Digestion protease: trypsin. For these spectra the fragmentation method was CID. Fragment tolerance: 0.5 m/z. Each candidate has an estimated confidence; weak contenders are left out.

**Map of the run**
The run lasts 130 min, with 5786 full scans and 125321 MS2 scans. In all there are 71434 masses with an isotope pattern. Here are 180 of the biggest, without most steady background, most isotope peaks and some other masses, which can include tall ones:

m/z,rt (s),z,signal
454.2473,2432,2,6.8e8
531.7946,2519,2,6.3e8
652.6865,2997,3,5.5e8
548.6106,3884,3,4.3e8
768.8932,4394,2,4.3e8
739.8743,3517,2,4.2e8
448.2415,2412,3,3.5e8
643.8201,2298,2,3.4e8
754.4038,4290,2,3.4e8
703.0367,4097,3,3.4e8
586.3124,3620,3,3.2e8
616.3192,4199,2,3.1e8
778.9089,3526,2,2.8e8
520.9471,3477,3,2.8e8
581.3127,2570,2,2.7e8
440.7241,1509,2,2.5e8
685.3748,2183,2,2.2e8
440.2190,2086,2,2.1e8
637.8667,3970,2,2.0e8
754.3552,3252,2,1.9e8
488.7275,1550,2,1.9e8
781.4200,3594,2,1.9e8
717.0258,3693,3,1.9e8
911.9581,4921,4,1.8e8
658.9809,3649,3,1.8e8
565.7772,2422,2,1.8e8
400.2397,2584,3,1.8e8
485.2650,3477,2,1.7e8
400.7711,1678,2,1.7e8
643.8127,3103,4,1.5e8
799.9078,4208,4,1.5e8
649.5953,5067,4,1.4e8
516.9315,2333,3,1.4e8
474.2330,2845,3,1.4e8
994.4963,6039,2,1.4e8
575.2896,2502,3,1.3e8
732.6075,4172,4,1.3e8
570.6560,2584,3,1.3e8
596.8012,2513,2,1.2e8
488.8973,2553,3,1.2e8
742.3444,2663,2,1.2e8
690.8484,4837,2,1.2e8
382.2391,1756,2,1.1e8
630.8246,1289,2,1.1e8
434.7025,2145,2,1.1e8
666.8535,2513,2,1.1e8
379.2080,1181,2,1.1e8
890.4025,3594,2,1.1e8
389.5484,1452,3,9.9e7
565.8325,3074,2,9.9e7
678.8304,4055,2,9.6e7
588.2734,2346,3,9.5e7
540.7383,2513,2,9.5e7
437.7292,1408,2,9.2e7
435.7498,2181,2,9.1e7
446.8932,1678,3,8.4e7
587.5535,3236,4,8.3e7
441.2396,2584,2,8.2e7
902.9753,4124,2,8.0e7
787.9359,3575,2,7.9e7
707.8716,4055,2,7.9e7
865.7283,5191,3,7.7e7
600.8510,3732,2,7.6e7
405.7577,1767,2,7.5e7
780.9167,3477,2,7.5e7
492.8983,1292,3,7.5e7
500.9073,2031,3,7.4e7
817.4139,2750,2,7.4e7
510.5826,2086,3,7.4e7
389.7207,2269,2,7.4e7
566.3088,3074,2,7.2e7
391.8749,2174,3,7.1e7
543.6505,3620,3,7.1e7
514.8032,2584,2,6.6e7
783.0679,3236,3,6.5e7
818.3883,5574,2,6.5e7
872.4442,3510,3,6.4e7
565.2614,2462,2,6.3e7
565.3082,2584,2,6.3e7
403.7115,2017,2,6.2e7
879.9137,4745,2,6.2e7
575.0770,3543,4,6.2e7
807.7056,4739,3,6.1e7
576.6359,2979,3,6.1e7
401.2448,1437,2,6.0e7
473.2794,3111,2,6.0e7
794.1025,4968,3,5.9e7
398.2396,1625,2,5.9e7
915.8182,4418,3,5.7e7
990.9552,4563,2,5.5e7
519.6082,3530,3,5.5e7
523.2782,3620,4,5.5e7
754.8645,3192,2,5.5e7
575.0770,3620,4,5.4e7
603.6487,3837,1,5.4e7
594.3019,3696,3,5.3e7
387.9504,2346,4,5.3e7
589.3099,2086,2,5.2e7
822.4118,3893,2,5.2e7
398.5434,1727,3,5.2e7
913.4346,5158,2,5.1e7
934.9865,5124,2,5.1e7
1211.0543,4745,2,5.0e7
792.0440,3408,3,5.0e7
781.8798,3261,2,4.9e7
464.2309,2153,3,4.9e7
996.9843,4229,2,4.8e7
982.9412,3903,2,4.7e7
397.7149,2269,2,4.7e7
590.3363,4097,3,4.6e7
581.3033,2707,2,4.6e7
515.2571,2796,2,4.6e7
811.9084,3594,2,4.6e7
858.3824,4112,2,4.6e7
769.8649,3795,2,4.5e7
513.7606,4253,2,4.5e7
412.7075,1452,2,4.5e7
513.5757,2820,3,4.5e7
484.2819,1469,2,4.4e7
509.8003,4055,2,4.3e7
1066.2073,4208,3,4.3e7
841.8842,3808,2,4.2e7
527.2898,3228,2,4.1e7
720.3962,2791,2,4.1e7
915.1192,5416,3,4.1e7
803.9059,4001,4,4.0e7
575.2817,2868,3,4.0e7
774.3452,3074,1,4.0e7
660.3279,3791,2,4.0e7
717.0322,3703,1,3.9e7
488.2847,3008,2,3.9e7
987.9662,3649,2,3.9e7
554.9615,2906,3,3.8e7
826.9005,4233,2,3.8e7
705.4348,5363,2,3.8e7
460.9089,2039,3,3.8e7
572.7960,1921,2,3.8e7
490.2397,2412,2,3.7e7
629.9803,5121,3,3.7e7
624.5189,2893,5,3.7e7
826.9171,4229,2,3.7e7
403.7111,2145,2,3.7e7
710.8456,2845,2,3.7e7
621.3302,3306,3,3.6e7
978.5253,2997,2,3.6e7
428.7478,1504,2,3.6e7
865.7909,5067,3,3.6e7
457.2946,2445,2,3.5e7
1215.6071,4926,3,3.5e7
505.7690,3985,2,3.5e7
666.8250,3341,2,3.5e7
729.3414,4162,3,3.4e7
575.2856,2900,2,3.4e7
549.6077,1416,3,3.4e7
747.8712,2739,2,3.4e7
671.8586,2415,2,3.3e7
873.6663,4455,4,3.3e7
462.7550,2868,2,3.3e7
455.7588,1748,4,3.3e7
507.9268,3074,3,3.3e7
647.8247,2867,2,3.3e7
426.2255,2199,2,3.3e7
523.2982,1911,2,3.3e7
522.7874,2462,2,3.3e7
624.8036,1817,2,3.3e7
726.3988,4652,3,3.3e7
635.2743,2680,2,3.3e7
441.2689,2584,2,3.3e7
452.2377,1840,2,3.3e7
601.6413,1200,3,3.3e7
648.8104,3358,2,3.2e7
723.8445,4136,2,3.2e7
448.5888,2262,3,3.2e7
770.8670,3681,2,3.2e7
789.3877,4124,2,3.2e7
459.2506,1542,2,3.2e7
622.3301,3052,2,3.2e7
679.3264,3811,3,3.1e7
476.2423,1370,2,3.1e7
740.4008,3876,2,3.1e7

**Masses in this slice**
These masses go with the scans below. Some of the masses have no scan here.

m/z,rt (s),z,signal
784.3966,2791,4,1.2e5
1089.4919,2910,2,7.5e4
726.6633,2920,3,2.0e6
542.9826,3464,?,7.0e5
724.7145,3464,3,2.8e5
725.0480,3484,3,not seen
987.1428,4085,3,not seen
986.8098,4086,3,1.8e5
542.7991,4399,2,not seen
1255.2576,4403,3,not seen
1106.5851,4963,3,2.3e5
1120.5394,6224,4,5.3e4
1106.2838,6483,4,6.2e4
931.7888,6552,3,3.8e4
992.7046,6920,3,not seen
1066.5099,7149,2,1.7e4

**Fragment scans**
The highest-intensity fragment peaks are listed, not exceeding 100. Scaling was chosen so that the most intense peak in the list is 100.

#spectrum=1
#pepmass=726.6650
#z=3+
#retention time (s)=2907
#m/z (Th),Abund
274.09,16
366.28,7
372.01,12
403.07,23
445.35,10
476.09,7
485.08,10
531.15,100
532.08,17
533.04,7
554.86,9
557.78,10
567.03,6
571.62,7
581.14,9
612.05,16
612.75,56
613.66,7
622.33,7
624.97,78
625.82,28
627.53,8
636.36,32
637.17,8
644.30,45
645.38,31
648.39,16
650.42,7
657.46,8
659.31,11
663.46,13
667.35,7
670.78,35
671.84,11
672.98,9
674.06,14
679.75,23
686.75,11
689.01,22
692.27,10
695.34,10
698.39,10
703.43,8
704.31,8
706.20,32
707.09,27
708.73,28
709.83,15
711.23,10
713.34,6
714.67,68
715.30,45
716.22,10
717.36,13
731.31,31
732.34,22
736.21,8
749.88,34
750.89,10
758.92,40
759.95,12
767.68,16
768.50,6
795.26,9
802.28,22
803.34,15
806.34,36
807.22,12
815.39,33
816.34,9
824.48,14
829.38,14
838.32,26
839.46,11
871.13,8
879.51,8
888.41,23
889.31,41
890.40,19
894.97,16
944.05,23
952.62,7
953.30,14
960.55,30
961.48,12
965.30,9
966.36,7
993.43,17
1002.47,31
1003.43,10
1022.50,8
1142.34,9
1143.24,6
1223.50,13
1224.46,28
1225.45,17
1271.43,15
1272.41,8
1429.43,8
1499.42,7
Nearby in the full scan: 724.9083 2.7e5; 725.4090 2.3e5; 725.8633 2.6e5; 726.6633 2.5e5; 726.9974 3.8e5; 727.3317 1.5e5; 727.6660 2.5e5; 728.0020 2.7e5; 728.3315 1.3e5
Annotated peaks: 274.09 = y2 | 366.28 = y6²⁺ | 372.01 = b3-H2O | 403.07 = y3 | 445.35 = y8²⁺ | 485.08 = b4-H2O | 531.15 = y4 | 532.08 = y4 M+1 | 571.62 = b9-H2O²⁺ | 581.14 = b9²⁺ | 636.36 = b10-H2O²⁺ | 644.30 = y5 | 679.75 = b11-H2O²⁺ | 689.01 = b11²⁺ | 713.34 = y6-H2O | 715.30 = b12-H2O²⁺ | 717.36 = y12²⁺ | 731.31 = y6 | 758.92 = b13-H2O²⁺ | 767.68 = b13²⁺ | 802.28 = y7 | 815.39 = b14-H2O²⁺ | 824.48 = b14²⁺ | 838.32 = y14²⁺ | 879.51 = b15-H2O²⁺ | 888.41 = b15²⁺ | 889.31 = y8 | 890.40 = y8 M+1 | 894.97 = y15²⁺ | 944.05 = b16-H2O²⁺ | 953.30 = b16²⁺ | 960.55 = y16²⁺ | 993.43 = b17-H2O²⁺ | 1002.47 = b17²⁺ | 1142.34 = b9-H2O | 1143.24 = b9-H2O M+1 | 1271.43 = b10-H2O | 1272.41 = b10-H2O M+1 | 1429.43 = b12-H2O
Likeliest peptide: EEMLNQHDYESASLQEVR
Confidence: almost certain, 99%

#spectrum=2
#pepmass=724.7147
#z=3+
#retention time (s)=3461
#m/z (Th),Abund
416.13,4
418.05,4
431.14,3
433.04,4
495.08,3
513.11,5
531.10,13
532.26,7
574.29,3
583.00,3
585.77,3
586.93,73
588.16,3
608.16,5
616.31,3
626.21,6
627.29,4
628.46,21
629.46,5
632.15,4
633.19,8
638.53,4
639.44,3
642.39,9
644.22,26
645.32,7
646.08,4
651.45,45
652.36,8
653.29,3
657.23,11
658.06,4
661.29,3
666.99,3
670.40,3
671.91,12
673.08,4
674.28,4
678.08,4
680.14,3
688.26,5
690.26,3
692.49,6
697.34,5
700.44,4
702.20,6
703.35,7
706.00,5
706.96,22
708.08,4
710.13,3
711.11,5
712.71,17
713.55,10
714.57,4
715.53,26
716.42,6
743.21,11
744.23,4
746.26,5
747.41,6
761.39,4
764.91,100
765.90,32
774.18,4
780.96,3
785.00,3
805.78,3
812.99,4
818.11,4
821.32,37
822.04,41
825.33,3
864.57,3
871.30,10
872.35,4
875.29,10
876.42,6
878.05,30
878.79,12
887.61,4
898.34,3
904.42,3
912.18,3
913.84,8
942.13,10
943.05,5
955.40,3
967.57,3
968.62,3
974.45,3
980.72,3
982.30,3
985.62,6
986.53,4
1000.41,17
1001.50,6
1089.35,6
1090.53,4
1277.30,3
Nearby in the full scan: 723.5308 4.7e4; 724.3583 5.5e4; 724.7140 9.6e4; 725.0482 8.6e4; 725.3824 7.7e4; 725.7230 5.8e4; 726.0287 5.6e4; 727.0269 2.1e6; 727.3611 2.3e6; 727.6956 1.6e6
Annotated peaks: 416.13 = y4 | 418.05 = b5 | 513.11 = b6-H2O | 531.10 = b6 | 586.93 = y11²⁺ | 626.21 = b7-H2O | 628.46 = y18³⁺ | 642.39 = y12-H2O²⁺ | 644.22 = b7 | 651.45 = y12²⁺ | 657.23 = y19³⁺ | 715.53 = y13²⁺ | 743.21 = b8 | 764.91 = y14²⁺ | 821.32 = y15²⁺ | 871.30 = b9 | 872.35 = b9 M+1 | 878.05 = y16²⁺ | 878.79 = b17²⁺ | 913.84 = y17²⁺ | 942.13 = y18²⁺ | 1000.41 = b10 | 1001.50 = b10 M+1
Likeliest peptide: DSSGALIVQEPPSFVTKPGSR
Confidence: almost certain, 99%

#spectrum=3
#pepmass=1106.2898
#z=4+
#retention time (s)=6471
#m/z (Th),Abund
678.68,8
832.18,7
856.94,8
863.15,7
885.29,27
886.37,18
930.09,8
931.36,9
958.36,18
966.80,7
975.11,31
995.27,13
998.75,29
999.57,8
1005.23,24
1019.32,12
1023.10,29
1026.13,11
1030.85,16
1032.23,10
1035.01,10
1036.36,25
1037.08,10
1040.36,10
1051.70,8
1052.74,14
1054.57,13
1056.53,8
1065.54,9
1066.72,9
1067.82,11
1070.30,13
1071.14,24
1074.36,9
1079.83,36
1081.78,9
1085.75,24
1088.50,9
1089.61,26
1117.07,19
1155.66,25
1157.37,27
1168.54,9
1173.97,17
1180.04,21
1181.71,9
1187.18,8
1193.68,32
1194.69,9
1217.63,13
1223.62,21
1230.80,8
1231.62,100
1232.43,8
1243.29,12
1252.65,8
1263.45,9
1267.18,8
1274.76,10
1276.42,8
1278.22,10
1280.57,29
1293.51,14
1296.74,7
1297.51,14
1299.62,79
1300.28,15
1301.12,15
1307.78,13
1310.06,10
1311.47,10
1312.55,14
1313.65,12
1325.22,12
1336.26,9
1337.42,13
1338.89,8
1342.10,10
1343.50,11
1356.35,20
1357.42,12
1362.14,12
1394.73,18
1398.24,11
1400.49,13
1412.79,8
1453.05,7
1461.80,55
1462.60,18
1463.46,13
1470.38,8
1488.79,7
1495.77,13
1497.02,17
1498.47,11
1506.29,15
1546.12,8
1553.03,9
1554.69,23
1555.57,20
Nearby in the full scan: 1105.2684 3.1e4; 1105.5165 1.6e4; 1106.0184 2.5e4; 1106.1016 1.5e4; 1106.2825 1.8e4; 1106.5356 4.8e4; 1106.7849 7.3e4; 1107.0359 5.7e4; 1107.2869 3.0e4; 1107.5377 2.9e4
Annotated peaks: 678.68 = y12²⁺ | 885.29 = y7 | 886.37 = y7 M+1 | 958.36 = b9 | 975.11 = y26³⁺ | 1056.53 = b10-NH3 | 1079.83 = y29³⁺ | 1193.68 = y32³⁺ | 1231.62 = y22²⁺ | 1299.62 = y35³⁺ | 1461.80 = y26²⁺
Likeliest peptide: GLDLQGFLNDLENAPEFSIFVLHACAHNPTGTDPTPEQWK
Confidence: almost certain, 98%

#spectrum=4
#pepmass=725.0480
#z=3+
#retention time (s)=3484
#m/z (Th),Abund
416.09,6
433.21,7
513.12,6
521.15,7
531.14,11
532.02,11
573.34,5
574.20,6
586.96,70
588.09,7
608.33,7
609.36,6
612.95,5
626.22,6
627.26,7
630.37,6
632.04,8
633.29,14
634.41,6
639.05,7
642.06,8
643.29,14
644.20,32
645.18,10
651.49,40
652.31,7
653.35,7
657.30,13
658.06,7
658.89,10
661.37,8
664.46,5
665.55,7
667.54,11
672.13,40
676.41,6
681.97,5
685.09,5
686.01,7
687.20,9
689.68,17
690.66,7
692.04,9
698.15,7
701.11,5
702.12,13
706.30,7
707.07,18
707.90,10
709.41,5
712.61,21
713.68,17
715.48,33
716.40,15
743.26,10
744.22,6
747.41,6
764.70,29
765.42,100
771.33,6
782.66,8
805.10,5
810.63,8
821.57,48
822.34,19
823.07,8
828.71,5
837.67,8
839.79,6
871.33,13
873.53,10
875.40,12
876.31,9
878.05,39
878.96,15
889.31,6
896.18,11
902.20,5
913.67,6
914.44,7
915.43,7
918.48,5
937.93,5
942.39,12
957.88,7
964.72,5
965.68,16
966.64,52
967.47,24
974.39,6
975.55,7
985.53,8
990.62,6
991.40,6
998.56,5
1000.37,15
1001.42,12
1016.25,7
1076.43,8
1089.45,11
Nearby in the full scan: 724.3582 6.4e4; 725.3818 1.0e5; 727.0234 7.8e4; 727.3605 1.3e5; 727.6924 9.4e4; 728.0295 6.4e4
Annotated peaks: 416.09 = y4 | 531.14 = b6 | 586.96 = y11²⁺ | 644.20 = b7 | 651.49 = y12²⁺ | 715.48 = y13²⁺ | 743.26 = b8 | 764.70 = y14²⁺ or b15²⁺ | 821.57 = y15²⁺ | 871.33 = b9 | 878.05 = y16²⁺ | 942.39 = y18²⁺ | 1000.37 = b10
Likeliest peptide: DSSGALIVQEPPSFVTKPGSR selected as M+1
Confidence: highly likely, 90%

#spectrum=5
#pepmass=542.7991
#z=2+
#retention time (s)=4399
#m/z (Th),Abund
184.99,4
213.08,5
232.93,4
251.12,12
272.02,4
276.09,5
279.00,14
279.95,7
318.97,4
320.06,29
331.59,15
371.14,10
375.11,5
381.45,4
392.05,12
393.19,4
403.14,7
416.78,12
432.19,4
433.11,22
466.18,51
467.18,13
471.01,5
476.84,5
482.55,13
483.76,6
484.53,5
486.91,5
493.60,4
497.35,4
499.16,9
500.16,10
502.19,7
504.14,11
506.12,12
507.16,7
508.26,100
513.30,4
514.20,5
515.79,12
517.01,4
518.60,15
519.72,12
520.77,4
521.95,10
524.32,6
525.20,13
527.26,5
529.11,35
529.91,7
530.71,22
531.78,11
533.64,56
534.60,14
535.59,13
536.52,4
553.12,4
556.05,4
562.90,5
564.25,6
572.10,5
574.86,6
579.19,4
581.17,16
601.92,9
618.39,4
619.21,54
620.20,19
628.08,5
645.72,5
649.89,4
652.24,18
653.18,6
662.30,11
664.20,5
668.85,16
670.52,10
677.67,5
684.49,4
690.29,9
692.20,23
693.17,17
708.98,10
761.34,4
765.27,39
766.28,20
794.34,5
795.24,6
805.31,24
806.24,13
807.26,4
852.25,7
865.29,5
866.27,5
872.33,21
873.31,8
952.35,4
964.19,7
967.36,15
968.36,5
Annotated peaks: 184.99 = a2 | 213.08 = b2 | 232.93 = y2 | 320.06 = y3 | 433.11 = y4 | 466.18 = b5 | 467.18 = b5 M+1 | 504.14 = y5 | 533.64 = parent-H2O²⁺ | 581.17 = b6 | 619.21 = y6 | 620.20 = y6 M+1 | 652.24 = b7 | 653.18 = b7 M+1 | 765.27 = b8 | 766.28 = b8 M+1 | 872.33 = y9 | 873.31 = y9 M+1 | 967.36 = b10
Likeliest peptide: VLPGVDALSN[Deamidated]V
Confidence: almost certain, 98%

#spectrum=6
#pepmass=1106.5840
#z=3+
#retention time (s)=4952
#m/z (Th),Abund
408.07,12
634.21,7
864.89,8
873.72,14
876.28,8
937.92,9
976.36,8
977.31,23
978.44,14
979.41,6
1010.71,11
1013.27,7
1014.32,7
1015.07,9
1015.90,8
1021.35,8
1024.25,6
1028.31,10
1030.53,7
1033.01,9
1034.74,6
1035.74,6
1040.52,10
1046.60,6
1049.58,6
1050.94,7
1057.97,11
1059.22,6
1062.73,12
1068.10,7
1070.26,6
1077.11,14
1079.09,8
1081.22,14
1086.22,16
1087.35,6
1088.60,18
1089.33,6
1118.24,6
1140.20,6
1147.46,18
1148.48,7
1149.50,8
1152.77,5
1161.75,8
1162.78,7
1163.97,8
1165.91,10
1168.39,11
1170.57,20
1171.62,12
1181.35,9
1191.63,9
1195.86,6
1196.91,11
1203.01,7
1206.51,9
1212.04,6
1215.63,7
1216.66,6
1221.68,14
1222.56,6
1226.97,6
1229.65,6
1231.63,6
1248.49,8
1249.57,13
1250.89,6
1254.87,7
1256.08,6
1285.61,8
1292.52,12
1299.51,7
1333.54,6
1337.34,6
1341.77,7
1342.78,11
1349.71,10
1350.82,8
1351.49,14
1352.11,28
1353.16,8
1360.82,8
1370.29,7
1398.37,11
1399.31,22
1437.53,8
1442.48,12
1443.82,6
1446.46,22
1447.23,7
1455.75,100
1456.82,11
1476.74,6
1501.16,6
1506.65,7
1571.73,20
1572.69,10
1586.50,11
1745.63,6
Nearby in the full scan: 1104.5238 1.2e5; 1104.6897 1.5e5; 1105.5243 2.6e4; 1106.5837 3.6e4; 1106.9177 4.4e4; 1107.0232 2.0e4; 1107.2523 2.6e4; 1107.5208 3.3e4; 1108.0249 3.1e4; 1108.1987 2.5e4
Annotated peaks: 408.07 = y3 | 634.21 = y5 | 873.72 = y16²⁺ | 876.28 = y7 | 937.92 = y17²⁺ | 977.31 = y8 | 1147.46 = y10 | 1148.48 = y10 M+1 | 1170.57 = b22²⁺ | 1212.04 = b23-H2O²⁺ | 1248.49 = y11 | 1292.52 = y23²⁺ | 1398.37 = y25²⁺ | 1455.75 = b27²⁺ | 1571.73 = b14 | 1572.69 = b14 M+1
Likeliest peptide: EAFSSVIIKEPQIEPTADLTGITNQLITC[Carbamidomethyl]K selected as M+1
Confidence: about even, 60%
Lower-ranked matches: EAFSSVIIKEPQ[Deamidated]IEPTADLTGITNQLITC[Carbamidomethyl]K, less likely, 5%; something unlisted, less likely, 35%

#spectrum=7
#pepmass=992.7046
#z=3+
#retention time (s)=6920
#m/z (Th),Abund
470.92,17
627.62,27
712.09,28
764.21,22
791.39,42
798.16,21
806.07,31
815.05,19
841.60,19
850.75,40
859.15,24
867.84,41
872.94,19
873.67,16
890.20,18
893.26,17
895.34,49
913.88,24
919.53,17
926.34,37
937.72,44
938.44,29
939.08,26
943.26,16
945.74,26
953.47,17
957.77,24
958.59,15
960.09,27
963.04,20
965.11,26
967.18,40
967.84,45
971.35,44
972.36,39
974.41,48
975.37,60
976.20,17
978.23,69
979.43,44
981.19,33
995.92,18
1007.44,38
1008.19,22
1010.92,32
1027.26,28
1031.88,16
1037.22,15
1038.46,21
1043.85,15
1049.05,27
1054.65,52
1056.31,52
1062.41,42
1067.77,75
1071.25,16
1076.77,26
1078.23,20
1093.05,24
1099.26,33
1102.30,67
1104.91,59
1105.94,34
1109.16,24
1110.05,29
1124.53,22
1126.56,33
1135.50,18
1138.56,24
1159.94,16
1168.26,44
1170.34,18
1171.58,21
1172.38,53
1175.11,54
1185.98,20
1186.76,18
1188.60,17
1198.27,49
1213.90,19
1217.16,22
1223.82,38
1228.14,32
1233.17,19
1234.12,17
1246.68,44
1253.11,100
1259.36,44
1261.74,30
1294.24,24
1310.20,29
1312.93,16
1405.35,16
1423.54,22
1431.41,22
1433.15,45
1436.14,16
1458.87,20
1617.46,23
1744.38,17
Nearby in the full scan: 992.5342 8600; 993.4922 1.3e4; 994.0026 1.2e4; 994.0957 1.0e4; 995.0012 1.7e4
Annotated peaks: 1062.41 = b9 | 1093.05 = b19-H2O²⁺ | 1102.30 = b19²⁺ | 1185.98 = b21-H2O²⁺ | 1259.36 = b22²⁺
Likeliest peptide: EVEEDSEDEEM[Oxidation]SEDEDDSSGEEEVVI
Confidence: about even, 55%
Lower-ranked matches: something unlisted, about even, 45%

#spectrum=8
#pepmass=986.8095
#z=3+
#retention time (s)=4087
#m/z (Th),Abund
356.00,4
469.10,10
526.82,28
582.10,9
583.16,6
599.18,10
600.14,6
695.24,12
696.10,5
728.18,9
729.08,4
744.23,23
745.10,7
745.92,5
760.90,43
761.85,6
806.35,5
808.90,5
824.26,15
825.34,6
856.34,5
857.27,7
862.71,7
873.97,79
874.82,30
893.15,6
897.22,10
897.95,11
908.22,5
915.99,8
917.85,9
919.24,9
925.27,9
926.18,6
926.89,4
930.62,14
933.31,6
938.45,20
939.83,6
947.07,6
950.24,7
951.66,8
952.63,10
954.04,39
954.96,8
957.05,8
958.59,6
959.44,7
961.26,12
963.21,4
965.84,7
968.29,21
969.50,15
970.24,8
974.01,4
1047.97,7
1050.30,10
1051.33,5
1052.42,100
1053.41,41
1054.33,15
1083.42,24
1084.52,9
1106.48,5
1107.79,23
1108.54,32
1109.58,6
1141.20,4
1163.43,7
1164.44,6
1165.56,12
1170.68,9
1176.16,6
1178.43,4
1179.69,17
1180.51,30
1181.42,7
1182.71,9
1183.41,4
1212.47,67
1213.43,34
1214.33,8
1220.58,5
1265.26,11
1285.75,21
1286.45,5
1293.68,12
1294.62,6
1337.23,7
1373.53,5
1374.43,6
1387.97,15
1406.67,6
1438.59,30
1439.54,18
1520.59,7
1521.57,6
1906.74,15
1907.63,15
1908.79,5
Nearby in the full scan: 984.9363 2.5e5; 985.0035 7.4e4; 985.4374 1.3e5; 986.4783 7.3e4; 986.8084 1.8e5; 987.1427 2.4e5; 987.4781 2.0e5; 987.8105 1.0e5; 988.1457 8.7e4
Annotated peaks: 469.10 = b4-NH3 | 526.82 = y9²⁺ | 582.10 = y5-NH3 | 599.18 = y5 | 728.18 = y6 | 729.08 = y6 M+1 | 744.23 = b6 | 745.10 = b6 M+1 | 760.90 = y13²⁺ | 856.34 = y7 | 873.97 = y15²⁺ | 897.22 = b15²⁺ | 938.45 = y16²⁺ | 954.04 = b16²⁺ | 970.24 = b8 | 1052.42 = y9 | 1053.41 = y9 M+1 | 1083.42 = b9 | 1084.52 = b9 M+1 | 1163.43 = y20-H2O²⁺ | 1165.56 = y10 | 1180.51 = b20²⁺ | 1212.47 = b10 | 1213.43 = b10 M+1 | 1285.75 = y22²⁺ | 1293.68 = b22²⁺ | 1438.59 = b12 | 1439.54 = b12 M+1 | 1520.59 = y13 | 1521.57 = y13 M+1 | 1906.74 = b16 | 1907.63 = b16 M+1
Likeliest peptide: FIQPEEPELEPEPEEIPVQEPEPEK
Confidence: almost certain, 99%

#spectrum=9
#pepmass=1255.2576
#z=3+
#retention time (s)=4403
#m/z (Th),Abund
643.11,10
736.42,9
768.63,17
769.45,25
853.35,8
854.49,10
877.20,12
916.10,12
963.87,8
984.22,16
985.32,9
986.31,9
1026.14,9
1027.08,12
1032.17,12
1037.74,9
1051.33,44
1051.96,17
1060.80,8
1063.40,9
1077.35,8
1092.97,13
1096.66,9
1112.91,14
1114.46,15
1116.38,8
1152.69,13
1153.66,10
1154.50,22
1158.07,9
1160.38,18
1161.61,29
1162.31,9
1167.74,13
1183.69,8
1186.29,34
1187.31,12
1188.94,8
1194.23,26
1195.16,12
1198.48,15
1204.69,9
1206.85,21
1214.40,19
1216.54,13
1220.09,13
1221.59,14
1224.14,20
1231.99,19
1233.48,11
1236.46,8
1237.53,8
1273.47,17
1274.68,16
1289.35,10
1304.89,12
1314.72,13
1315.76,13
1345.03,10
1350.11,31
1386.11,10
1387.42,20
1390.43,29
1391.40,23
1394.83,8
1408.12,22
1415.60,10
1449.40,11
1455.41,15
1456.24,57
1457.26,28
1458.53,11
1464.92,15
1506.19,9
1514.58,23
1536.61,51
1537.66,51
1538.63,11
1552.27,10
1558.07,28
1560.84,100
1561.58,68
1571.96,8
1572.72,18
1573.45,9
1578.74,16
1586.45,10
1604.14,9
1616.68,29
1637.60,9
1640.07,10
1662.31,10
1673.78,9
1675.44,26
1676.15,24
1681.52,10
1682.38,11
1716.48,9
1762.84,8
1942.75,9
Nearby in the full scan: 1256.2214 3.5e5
Annotated peaks: 643.11 = b6 | 736.42 = y7 | 853.35 = b8 | 1051.33 = y20²⁺ | 1152.69 = b11 | 1186.29 = y11 | 1187.31 = y11 M+1 | 1273.47 = y12 | 1289.35 = b25²⁺ | 1350.11 = y26²⁺ | 1390.43 = b27²⁺ | 1514.58 = b29²⁺ | 1560.84 = y30²⁺ | 1572.72 = y15 | 1675.44 = y32²⁺ | 1681.52 = b32²⁺
Likeliest peptide: NEGITQPLPDSPKPMGTDQAIDALSSDFTC[Carbamidomethyl]SSPTGK selected as M+1
Confidence: more likely than not, 75%
Lower-ranked matches: NEGITQPLPDSPKPMGTDQ[Deamidated]AIDALSSDFTC[Carbamidomethyl]SSPTGK, less likely, 10%; something unlisted, less likely, 15%

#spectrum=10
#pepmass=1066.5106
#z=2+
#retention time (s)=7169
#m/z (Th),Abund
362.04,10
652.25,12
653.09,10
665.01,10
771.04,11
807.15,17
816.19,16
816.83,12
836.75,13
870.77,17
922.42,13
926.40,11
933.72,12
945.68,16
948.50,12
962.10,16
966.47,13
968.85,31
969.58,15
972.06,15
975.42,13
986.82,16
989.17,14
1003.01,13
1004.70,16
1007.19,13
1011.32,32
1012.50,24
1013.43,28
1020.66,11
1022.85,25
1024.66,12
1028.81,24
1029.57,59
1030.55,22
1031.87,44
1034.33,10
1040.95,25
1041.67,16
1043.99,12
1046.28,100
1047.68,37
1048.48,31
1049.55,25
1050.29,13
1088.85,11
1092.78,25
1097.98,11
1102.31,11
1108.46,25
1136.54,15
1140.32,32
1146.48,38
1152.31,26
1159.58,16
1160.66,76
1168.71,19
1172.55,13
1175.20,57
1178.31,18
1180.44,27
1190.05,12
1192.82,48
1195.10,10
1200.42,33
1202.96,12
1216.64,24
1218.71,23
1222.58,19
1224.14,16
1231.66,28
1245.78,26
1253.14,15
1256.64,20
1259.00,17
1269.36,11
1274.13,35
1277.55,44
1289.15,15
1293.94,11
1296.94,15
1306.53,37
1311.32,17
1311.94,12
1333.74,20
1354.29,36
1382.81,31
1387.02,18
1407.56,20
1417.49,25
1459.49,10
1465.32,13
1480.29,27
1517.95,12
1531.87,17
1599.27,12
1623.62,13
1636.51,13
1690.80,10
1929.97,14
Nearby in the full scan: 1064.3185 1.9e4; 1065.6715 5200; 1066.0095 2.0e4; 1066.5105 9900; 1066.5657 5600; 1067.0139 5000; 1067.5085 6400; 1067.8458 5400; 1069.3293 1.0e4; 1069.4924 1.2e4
Annotated peaks: no assignments
Likeliest peptide: not identified

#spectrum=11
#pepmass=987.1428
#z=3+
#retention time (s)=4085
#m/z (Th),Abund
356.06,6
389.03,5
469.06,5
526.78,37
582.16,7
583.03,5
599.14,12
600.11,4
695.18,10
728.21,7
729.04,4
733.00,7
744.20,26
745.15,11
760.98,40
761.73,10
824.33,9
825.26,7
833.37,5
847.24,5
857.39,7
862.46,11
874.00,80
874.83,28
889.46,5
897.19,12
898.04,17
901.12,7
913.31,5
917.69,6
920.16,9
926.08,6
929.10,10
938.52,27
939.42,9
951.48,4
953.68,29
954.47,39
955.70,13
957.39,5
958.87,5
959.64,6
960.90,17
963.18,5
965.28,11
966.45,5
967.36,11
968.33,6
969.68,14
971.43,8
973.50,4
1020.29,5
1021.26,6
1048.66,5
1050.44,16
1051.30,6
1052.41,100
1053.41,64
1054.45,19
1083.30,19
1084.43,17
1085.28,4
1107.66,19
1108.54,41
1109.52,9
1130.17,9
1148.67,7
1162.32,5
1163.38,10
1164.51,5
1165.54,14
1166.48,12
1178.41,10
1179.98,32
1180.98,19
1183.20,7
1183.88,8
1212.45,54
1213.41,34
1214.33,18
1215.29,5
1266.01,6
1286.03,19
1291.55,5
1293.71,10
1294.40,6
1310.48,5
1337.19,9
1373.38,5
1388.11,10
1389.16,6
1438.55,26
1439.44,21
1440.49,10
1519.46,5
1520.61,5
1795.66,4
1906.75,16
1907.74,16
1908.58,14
Annotated peaks: 356.06 = y3-NH3 | 389.03 = b3 | 526.78 = y9²⁺ | 582.16 = y5-NH3 | 599.14 = y5 | 600.11 = y5 M+1 | 728.21 = y6 | 729.04 = y6 M+1 | 744.20 = b6 | 745.15 = b6 M+1 | 760.98 = y13²⁺ | 874.00 = y15²⁺ | 897.19 = b15²⁺ | 938.52 = y16²⁺ | 953.68 = b16²⁺ | 1050.44 = y18-H2O²⁺ | 1052.41 = y9 | 1053.41 = y9 M+1 | 1083.30 = b9 | 1165.54 = y10 | 1166.48 = y10 M+1 | 1212.45 = b10 | 1213.41 = b10 M+1 | 1286.03 = y22²⁺ | 1291.55 = b11-H2O | 1293.71 = b22²⁺ | 1294.40 = y11 | 1438.55 = b12 | 1439.44 = b12 M+1 | 1520.61 = y13 | 1906.75 = b16 | 1907.74 = b16 M+1
Likeliest peptide: FIQPEEPELEPEPEEIPVQEPEPEK selected as M+1
Confidence: less likely, 20%
Lower-ranked matches: FIQ[Deamidated]PEEPELEPEPEEIPVQEPEPEK, less likely, 15%; something unlisted, more likely than not, 65%

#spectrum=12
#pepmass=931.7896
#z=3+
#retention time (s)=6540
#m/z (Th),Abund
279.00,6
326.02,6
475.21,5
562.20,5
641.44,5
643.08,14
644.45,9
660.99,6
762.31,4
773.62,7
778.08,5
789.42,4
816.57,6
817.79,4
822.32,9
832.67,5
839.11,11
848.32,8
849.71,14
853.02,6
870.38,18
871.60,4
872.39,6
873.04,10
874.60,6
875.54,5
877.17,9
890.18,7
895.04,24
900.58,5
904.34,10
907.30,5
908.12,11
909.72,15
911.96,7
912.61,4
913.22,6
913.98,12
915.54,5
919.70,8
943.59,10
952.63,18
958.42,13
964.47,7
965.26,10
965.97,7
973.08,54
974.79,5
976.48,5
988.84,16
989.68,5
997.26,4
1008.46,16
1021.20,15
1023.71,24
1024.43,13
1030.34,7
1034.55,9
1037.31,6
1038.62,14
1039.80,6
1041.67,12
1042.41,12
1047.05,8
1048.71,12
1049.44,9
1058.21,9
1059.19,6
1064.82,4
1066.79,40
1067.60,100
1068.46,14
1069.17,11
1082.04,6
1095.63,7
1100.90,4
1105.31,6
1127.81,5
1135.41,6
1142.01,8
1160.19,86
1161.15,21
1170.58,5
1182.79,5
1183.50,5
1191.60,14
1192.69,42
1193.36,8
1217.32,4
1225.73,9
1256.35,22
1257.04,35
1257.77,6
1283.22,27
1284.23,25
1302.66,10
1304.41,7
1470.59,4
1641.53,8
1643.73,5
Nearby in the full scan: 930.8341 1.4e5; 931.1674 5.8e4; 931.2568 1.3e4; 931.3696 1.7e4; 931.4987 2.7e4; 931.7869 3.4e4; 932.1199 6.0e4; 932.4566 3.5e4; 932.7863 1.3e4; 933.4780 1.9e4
Annotated peaks: 475.21 = b4 | 822.32 = y6-NH3 | 870.38 = b15²⁺ | 895.04 = y15²⁺ | 973.08 = y17²⁺ | 1023.71 = y18²⁺ | 1058.21 = y19-H2O²⁺ | 1160.19 = y20²⁺ | 1225.73 = y21²⁺ | 1283.22 = y22²⁺
Likeliest peptide: EVDMWSTGVIMYTLLAGSPPFWHR
Confidence: highly likely, 90%

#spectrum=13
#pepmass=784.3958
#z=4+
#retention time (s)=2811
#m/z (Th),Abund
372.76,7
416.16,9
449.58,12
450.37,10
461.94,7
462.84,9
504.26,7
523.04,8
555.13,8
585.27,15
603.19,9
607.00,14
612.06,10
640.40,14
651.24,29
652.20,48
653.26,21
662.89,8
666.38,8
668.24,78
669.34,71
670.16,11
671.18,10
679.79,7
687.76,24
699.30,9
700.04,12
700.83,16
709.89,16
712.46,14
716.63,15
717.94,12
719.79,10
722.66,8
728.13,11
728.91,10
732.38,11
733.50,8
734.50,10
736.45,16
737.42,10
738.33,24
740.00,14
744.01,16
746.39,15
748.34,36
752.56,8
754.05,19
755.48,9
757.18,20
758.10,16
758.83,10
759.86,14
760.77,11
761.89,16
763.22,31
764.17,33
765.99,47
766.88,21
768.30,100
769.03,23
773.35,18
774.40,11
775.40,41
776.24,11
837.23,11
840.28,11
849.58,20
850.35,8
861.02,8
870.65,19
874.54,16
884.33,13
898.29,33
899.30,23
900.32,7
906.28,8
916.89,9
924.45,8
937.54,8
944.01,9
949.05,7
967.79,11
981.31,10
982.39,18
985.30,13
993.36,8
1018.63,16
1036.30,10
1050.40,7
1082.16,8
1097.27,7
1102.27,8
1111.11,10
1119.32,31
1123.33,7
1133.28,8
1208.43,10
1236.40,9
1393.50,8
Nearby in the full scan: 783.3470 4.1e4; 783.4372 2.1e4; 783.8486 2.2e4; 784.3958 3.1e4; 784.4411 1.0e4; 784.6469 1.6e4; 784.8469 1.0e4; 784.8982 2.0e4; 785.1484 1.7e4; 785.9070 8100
Annotated peaks: 372.76 = y6²⁺ | 612.06 = b11²⁺ | 775.40 = b14²⁺ | 849.58 = y15²⁺ | 898.29 = y8 | 899.30 = y8 M+1 | 906.28 = y16²⁺ | 985.30 = y18²⁺ | 1018.63 = b18²⁺ or b9-H2O | 1097.27 = y20-H2O²⁺
Likeliest peptide: ALSDHHVYLEGTLLKPNM[Oxidation]VTPGHAC[Carbamidomethyl]TQK selected as M+1
Confidence: highly likely, 85%
Lower-ranked matches: something unlisted, less likely, 15%

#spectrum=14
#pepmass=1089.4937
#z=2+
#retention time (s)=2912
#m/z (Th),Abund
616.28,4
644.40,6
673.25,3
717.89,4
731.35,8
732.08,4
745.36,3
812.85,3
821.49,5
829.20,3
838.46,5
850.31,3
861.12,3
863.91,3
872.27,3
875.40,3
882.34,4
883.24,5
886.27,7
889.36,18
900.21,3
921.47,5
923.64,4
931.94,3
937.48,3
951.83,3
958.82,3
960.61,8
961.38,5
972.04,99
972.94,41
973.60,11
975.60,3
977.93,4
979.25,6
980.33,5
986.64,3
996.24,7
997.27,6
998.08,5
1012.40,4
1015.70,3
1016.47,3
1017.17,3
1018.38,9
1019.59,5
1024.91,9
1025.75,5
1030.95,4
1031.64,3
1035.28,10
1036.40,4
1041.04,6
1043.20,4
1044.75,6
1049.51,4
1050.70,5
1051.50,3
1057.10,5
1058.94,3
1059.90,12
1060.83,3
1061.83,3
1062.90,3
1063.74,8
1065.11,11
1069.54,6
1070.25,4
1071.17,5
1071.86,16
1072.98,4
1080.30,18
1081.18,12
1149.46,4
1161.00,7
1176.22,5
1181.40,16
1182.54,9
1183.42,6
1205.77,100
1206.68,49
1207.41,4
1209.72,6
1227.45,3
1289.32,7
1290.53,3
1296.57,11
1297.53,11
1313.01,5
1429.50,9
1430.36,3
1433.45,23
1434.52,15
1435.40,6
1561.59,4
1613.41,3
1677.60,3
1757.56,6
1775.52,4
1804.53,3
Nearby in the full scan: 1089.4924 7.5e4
The same neutral mass as scan 1, at another charge and at about the same time. Shared peaks include scan 1's y5, y6, y8 and y16²⁺.
Annotated peaks: 644.40 = y5 | 731.35 = y6 | 745.36 = b6 | 882.34 = b7 | 889.36 = y8 | 960.61 = y16²⁺ | 979.25 = b8-H2O | 1018.38 = y9 | 1024.91 = y17²⁺ | 1080.30 = parent-H2O²⁺ | 1181.40 = y10 | 1182.54 = y10 M+1 | 1289.32 = b10 | 1296.57 = y11 | 1429.50 = b12-H2O | 1433.45 = y12 | 1434.52 = y12 M+1 | 1561.59 = y13 | 1757.56 = b15-H2O | 1775.52 = b15
Likeliest peptide: EEMLNQHDYESASLQEVR
Confidence: almost certain, 99%

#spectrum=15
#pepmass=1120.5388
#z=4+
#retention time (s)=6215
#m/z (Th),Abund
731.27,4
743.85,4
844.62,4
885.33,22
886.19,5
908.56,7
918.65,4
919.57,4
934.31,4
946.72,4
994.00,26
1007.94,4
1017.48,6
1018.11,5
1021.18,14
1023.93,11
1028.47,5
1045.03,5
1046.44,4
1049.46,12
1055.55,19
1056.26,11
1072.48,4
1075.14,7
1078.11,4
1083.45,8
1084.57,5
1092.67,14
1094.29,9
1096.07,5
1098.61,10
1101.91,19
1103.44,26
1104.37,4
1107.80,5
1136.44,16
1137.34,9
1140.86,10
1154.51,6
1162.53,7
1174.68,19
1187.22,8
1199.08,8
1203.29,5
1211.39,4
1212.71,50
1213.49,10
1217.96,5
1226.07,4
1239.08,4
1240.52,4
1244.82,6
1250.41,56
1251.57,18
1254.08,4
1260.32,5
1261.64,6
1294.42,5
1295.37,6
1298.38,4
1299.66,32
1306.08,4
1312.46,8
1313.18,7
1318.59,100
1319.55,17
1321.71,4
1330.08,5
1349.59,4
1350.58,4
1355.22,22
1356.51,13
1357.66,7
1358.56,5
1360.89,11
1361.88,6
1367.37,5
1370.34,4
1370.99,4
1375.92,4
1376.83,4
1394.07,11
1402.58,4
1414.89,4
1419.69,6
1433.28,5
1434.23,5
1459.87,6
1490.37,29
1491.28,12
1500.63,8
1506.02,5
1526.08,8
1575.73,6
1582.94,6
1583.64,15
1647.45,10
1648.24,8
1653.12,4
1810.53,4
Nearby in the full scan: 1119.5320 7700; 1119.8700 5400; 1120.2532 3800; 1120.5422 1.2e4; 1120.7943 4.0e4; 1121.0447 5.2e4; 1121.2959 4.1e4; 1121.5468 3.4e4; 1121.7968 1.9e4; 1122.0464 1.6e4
Compared with scan 3, this peptide measures about 57.00 Da heavier. The peaks in common include scan 3's y7. Shifted by that mass, divided by the ion's charge: scan 3's y26²⁺ to 1490.37, y26³⁺ to 994.00, y29³⁺ to 1098.61, y32³⁺ to 1212.71, y35³⁺ to 1318.59.
Annotated peaks: 731.27 = b7 | 885.33 = y7 | 886.19 = y7 M+1 | 994.00 = y26³⁺ | 1023.93 = y18²⁺ | 1055.55 = y28³⁺ or b10-H2O | 1083.45 = y9-H2O | 1084.57 = y9-H2O M+1 | 1098.61 = y29³⁺ | 1101.91 = b20-H2O²⁺ or b30-H2O³⁺ | 1136.44 = y30³⁺ | 1174.68 = y31³⁺ | 1199.08 = b33³⁺ | 1212.71 = y32³⁺ | 1250.41 = y33³⁺ | 1299.66 = y34³⁺ | 1318.59 = y35³⁺ | 1356.51 = y12 | 1357.66 = y12 M+1 | 1360.89 = y36³⁺ | 1490.37 = y26²⁺ | 1500.63 = b14 | 1526.08 = y27²⁺ | 1647.45 = y29²⁺
Likeliest peptide: GLDLQGFLNDLENAPEFSIFVLHAC[Carbamidomethyl]AHNPTGTDPTPEQWK
Confidence: almost certain, 99%

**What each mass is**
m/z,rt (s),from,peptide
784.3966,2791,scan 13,ALSDHHVYLEGTLLKPNM[Oxidation]VTPGHAC[Carbamidomethyl]TQK selected as M+1
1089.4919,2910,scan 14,EEMLNQHDYESASLQEVR
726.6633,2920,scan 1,EEMLNQHDYESASLQEVR
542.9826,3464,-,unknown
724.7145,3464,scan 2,DSSGALIVQEPPSFVTKPGSR
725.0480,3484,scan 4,DSSGALIVQEPPSFVTKPGSR selected as M+1
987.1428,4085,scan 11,FIQPEEPELEPEPEEIPVQEPEPEK selected as M+1 (only a guess)
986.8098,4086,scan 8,FIQPEEPELEPEPEEIPVQEPEPEK
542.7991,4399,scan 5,VLPGVDALSN[Deamidated]V
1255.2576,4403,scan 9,NEGITQPLPDSPKPMGTDQAIDALSSDFTC[Carbamidomethyl]SSPTGK selected as M+1 (uncertain)
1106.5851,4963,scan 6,EAFSSVIIKEPQIEPTADLTGITNQLITC[Carbamidomethyl]K selected as M+1 (uncertain)
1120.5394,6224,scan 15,GLDLQGFLNDLENAPEFSIFVLHAC[Carbamidomethyl]AHNPTGTDPTPEQWK
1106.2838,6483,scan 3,GLDLQGFLNDLENAPEFSIFVLHACAHNPTGTDPTPEQWK
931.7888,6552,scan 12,EVDMWSTGVIMYTLLAGSPPFWHR
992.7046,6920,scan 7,EVEEDSEDEEM[Oxidation]SEDEDDSSGEEEVVI (uncertain)
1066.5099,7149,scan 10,unknown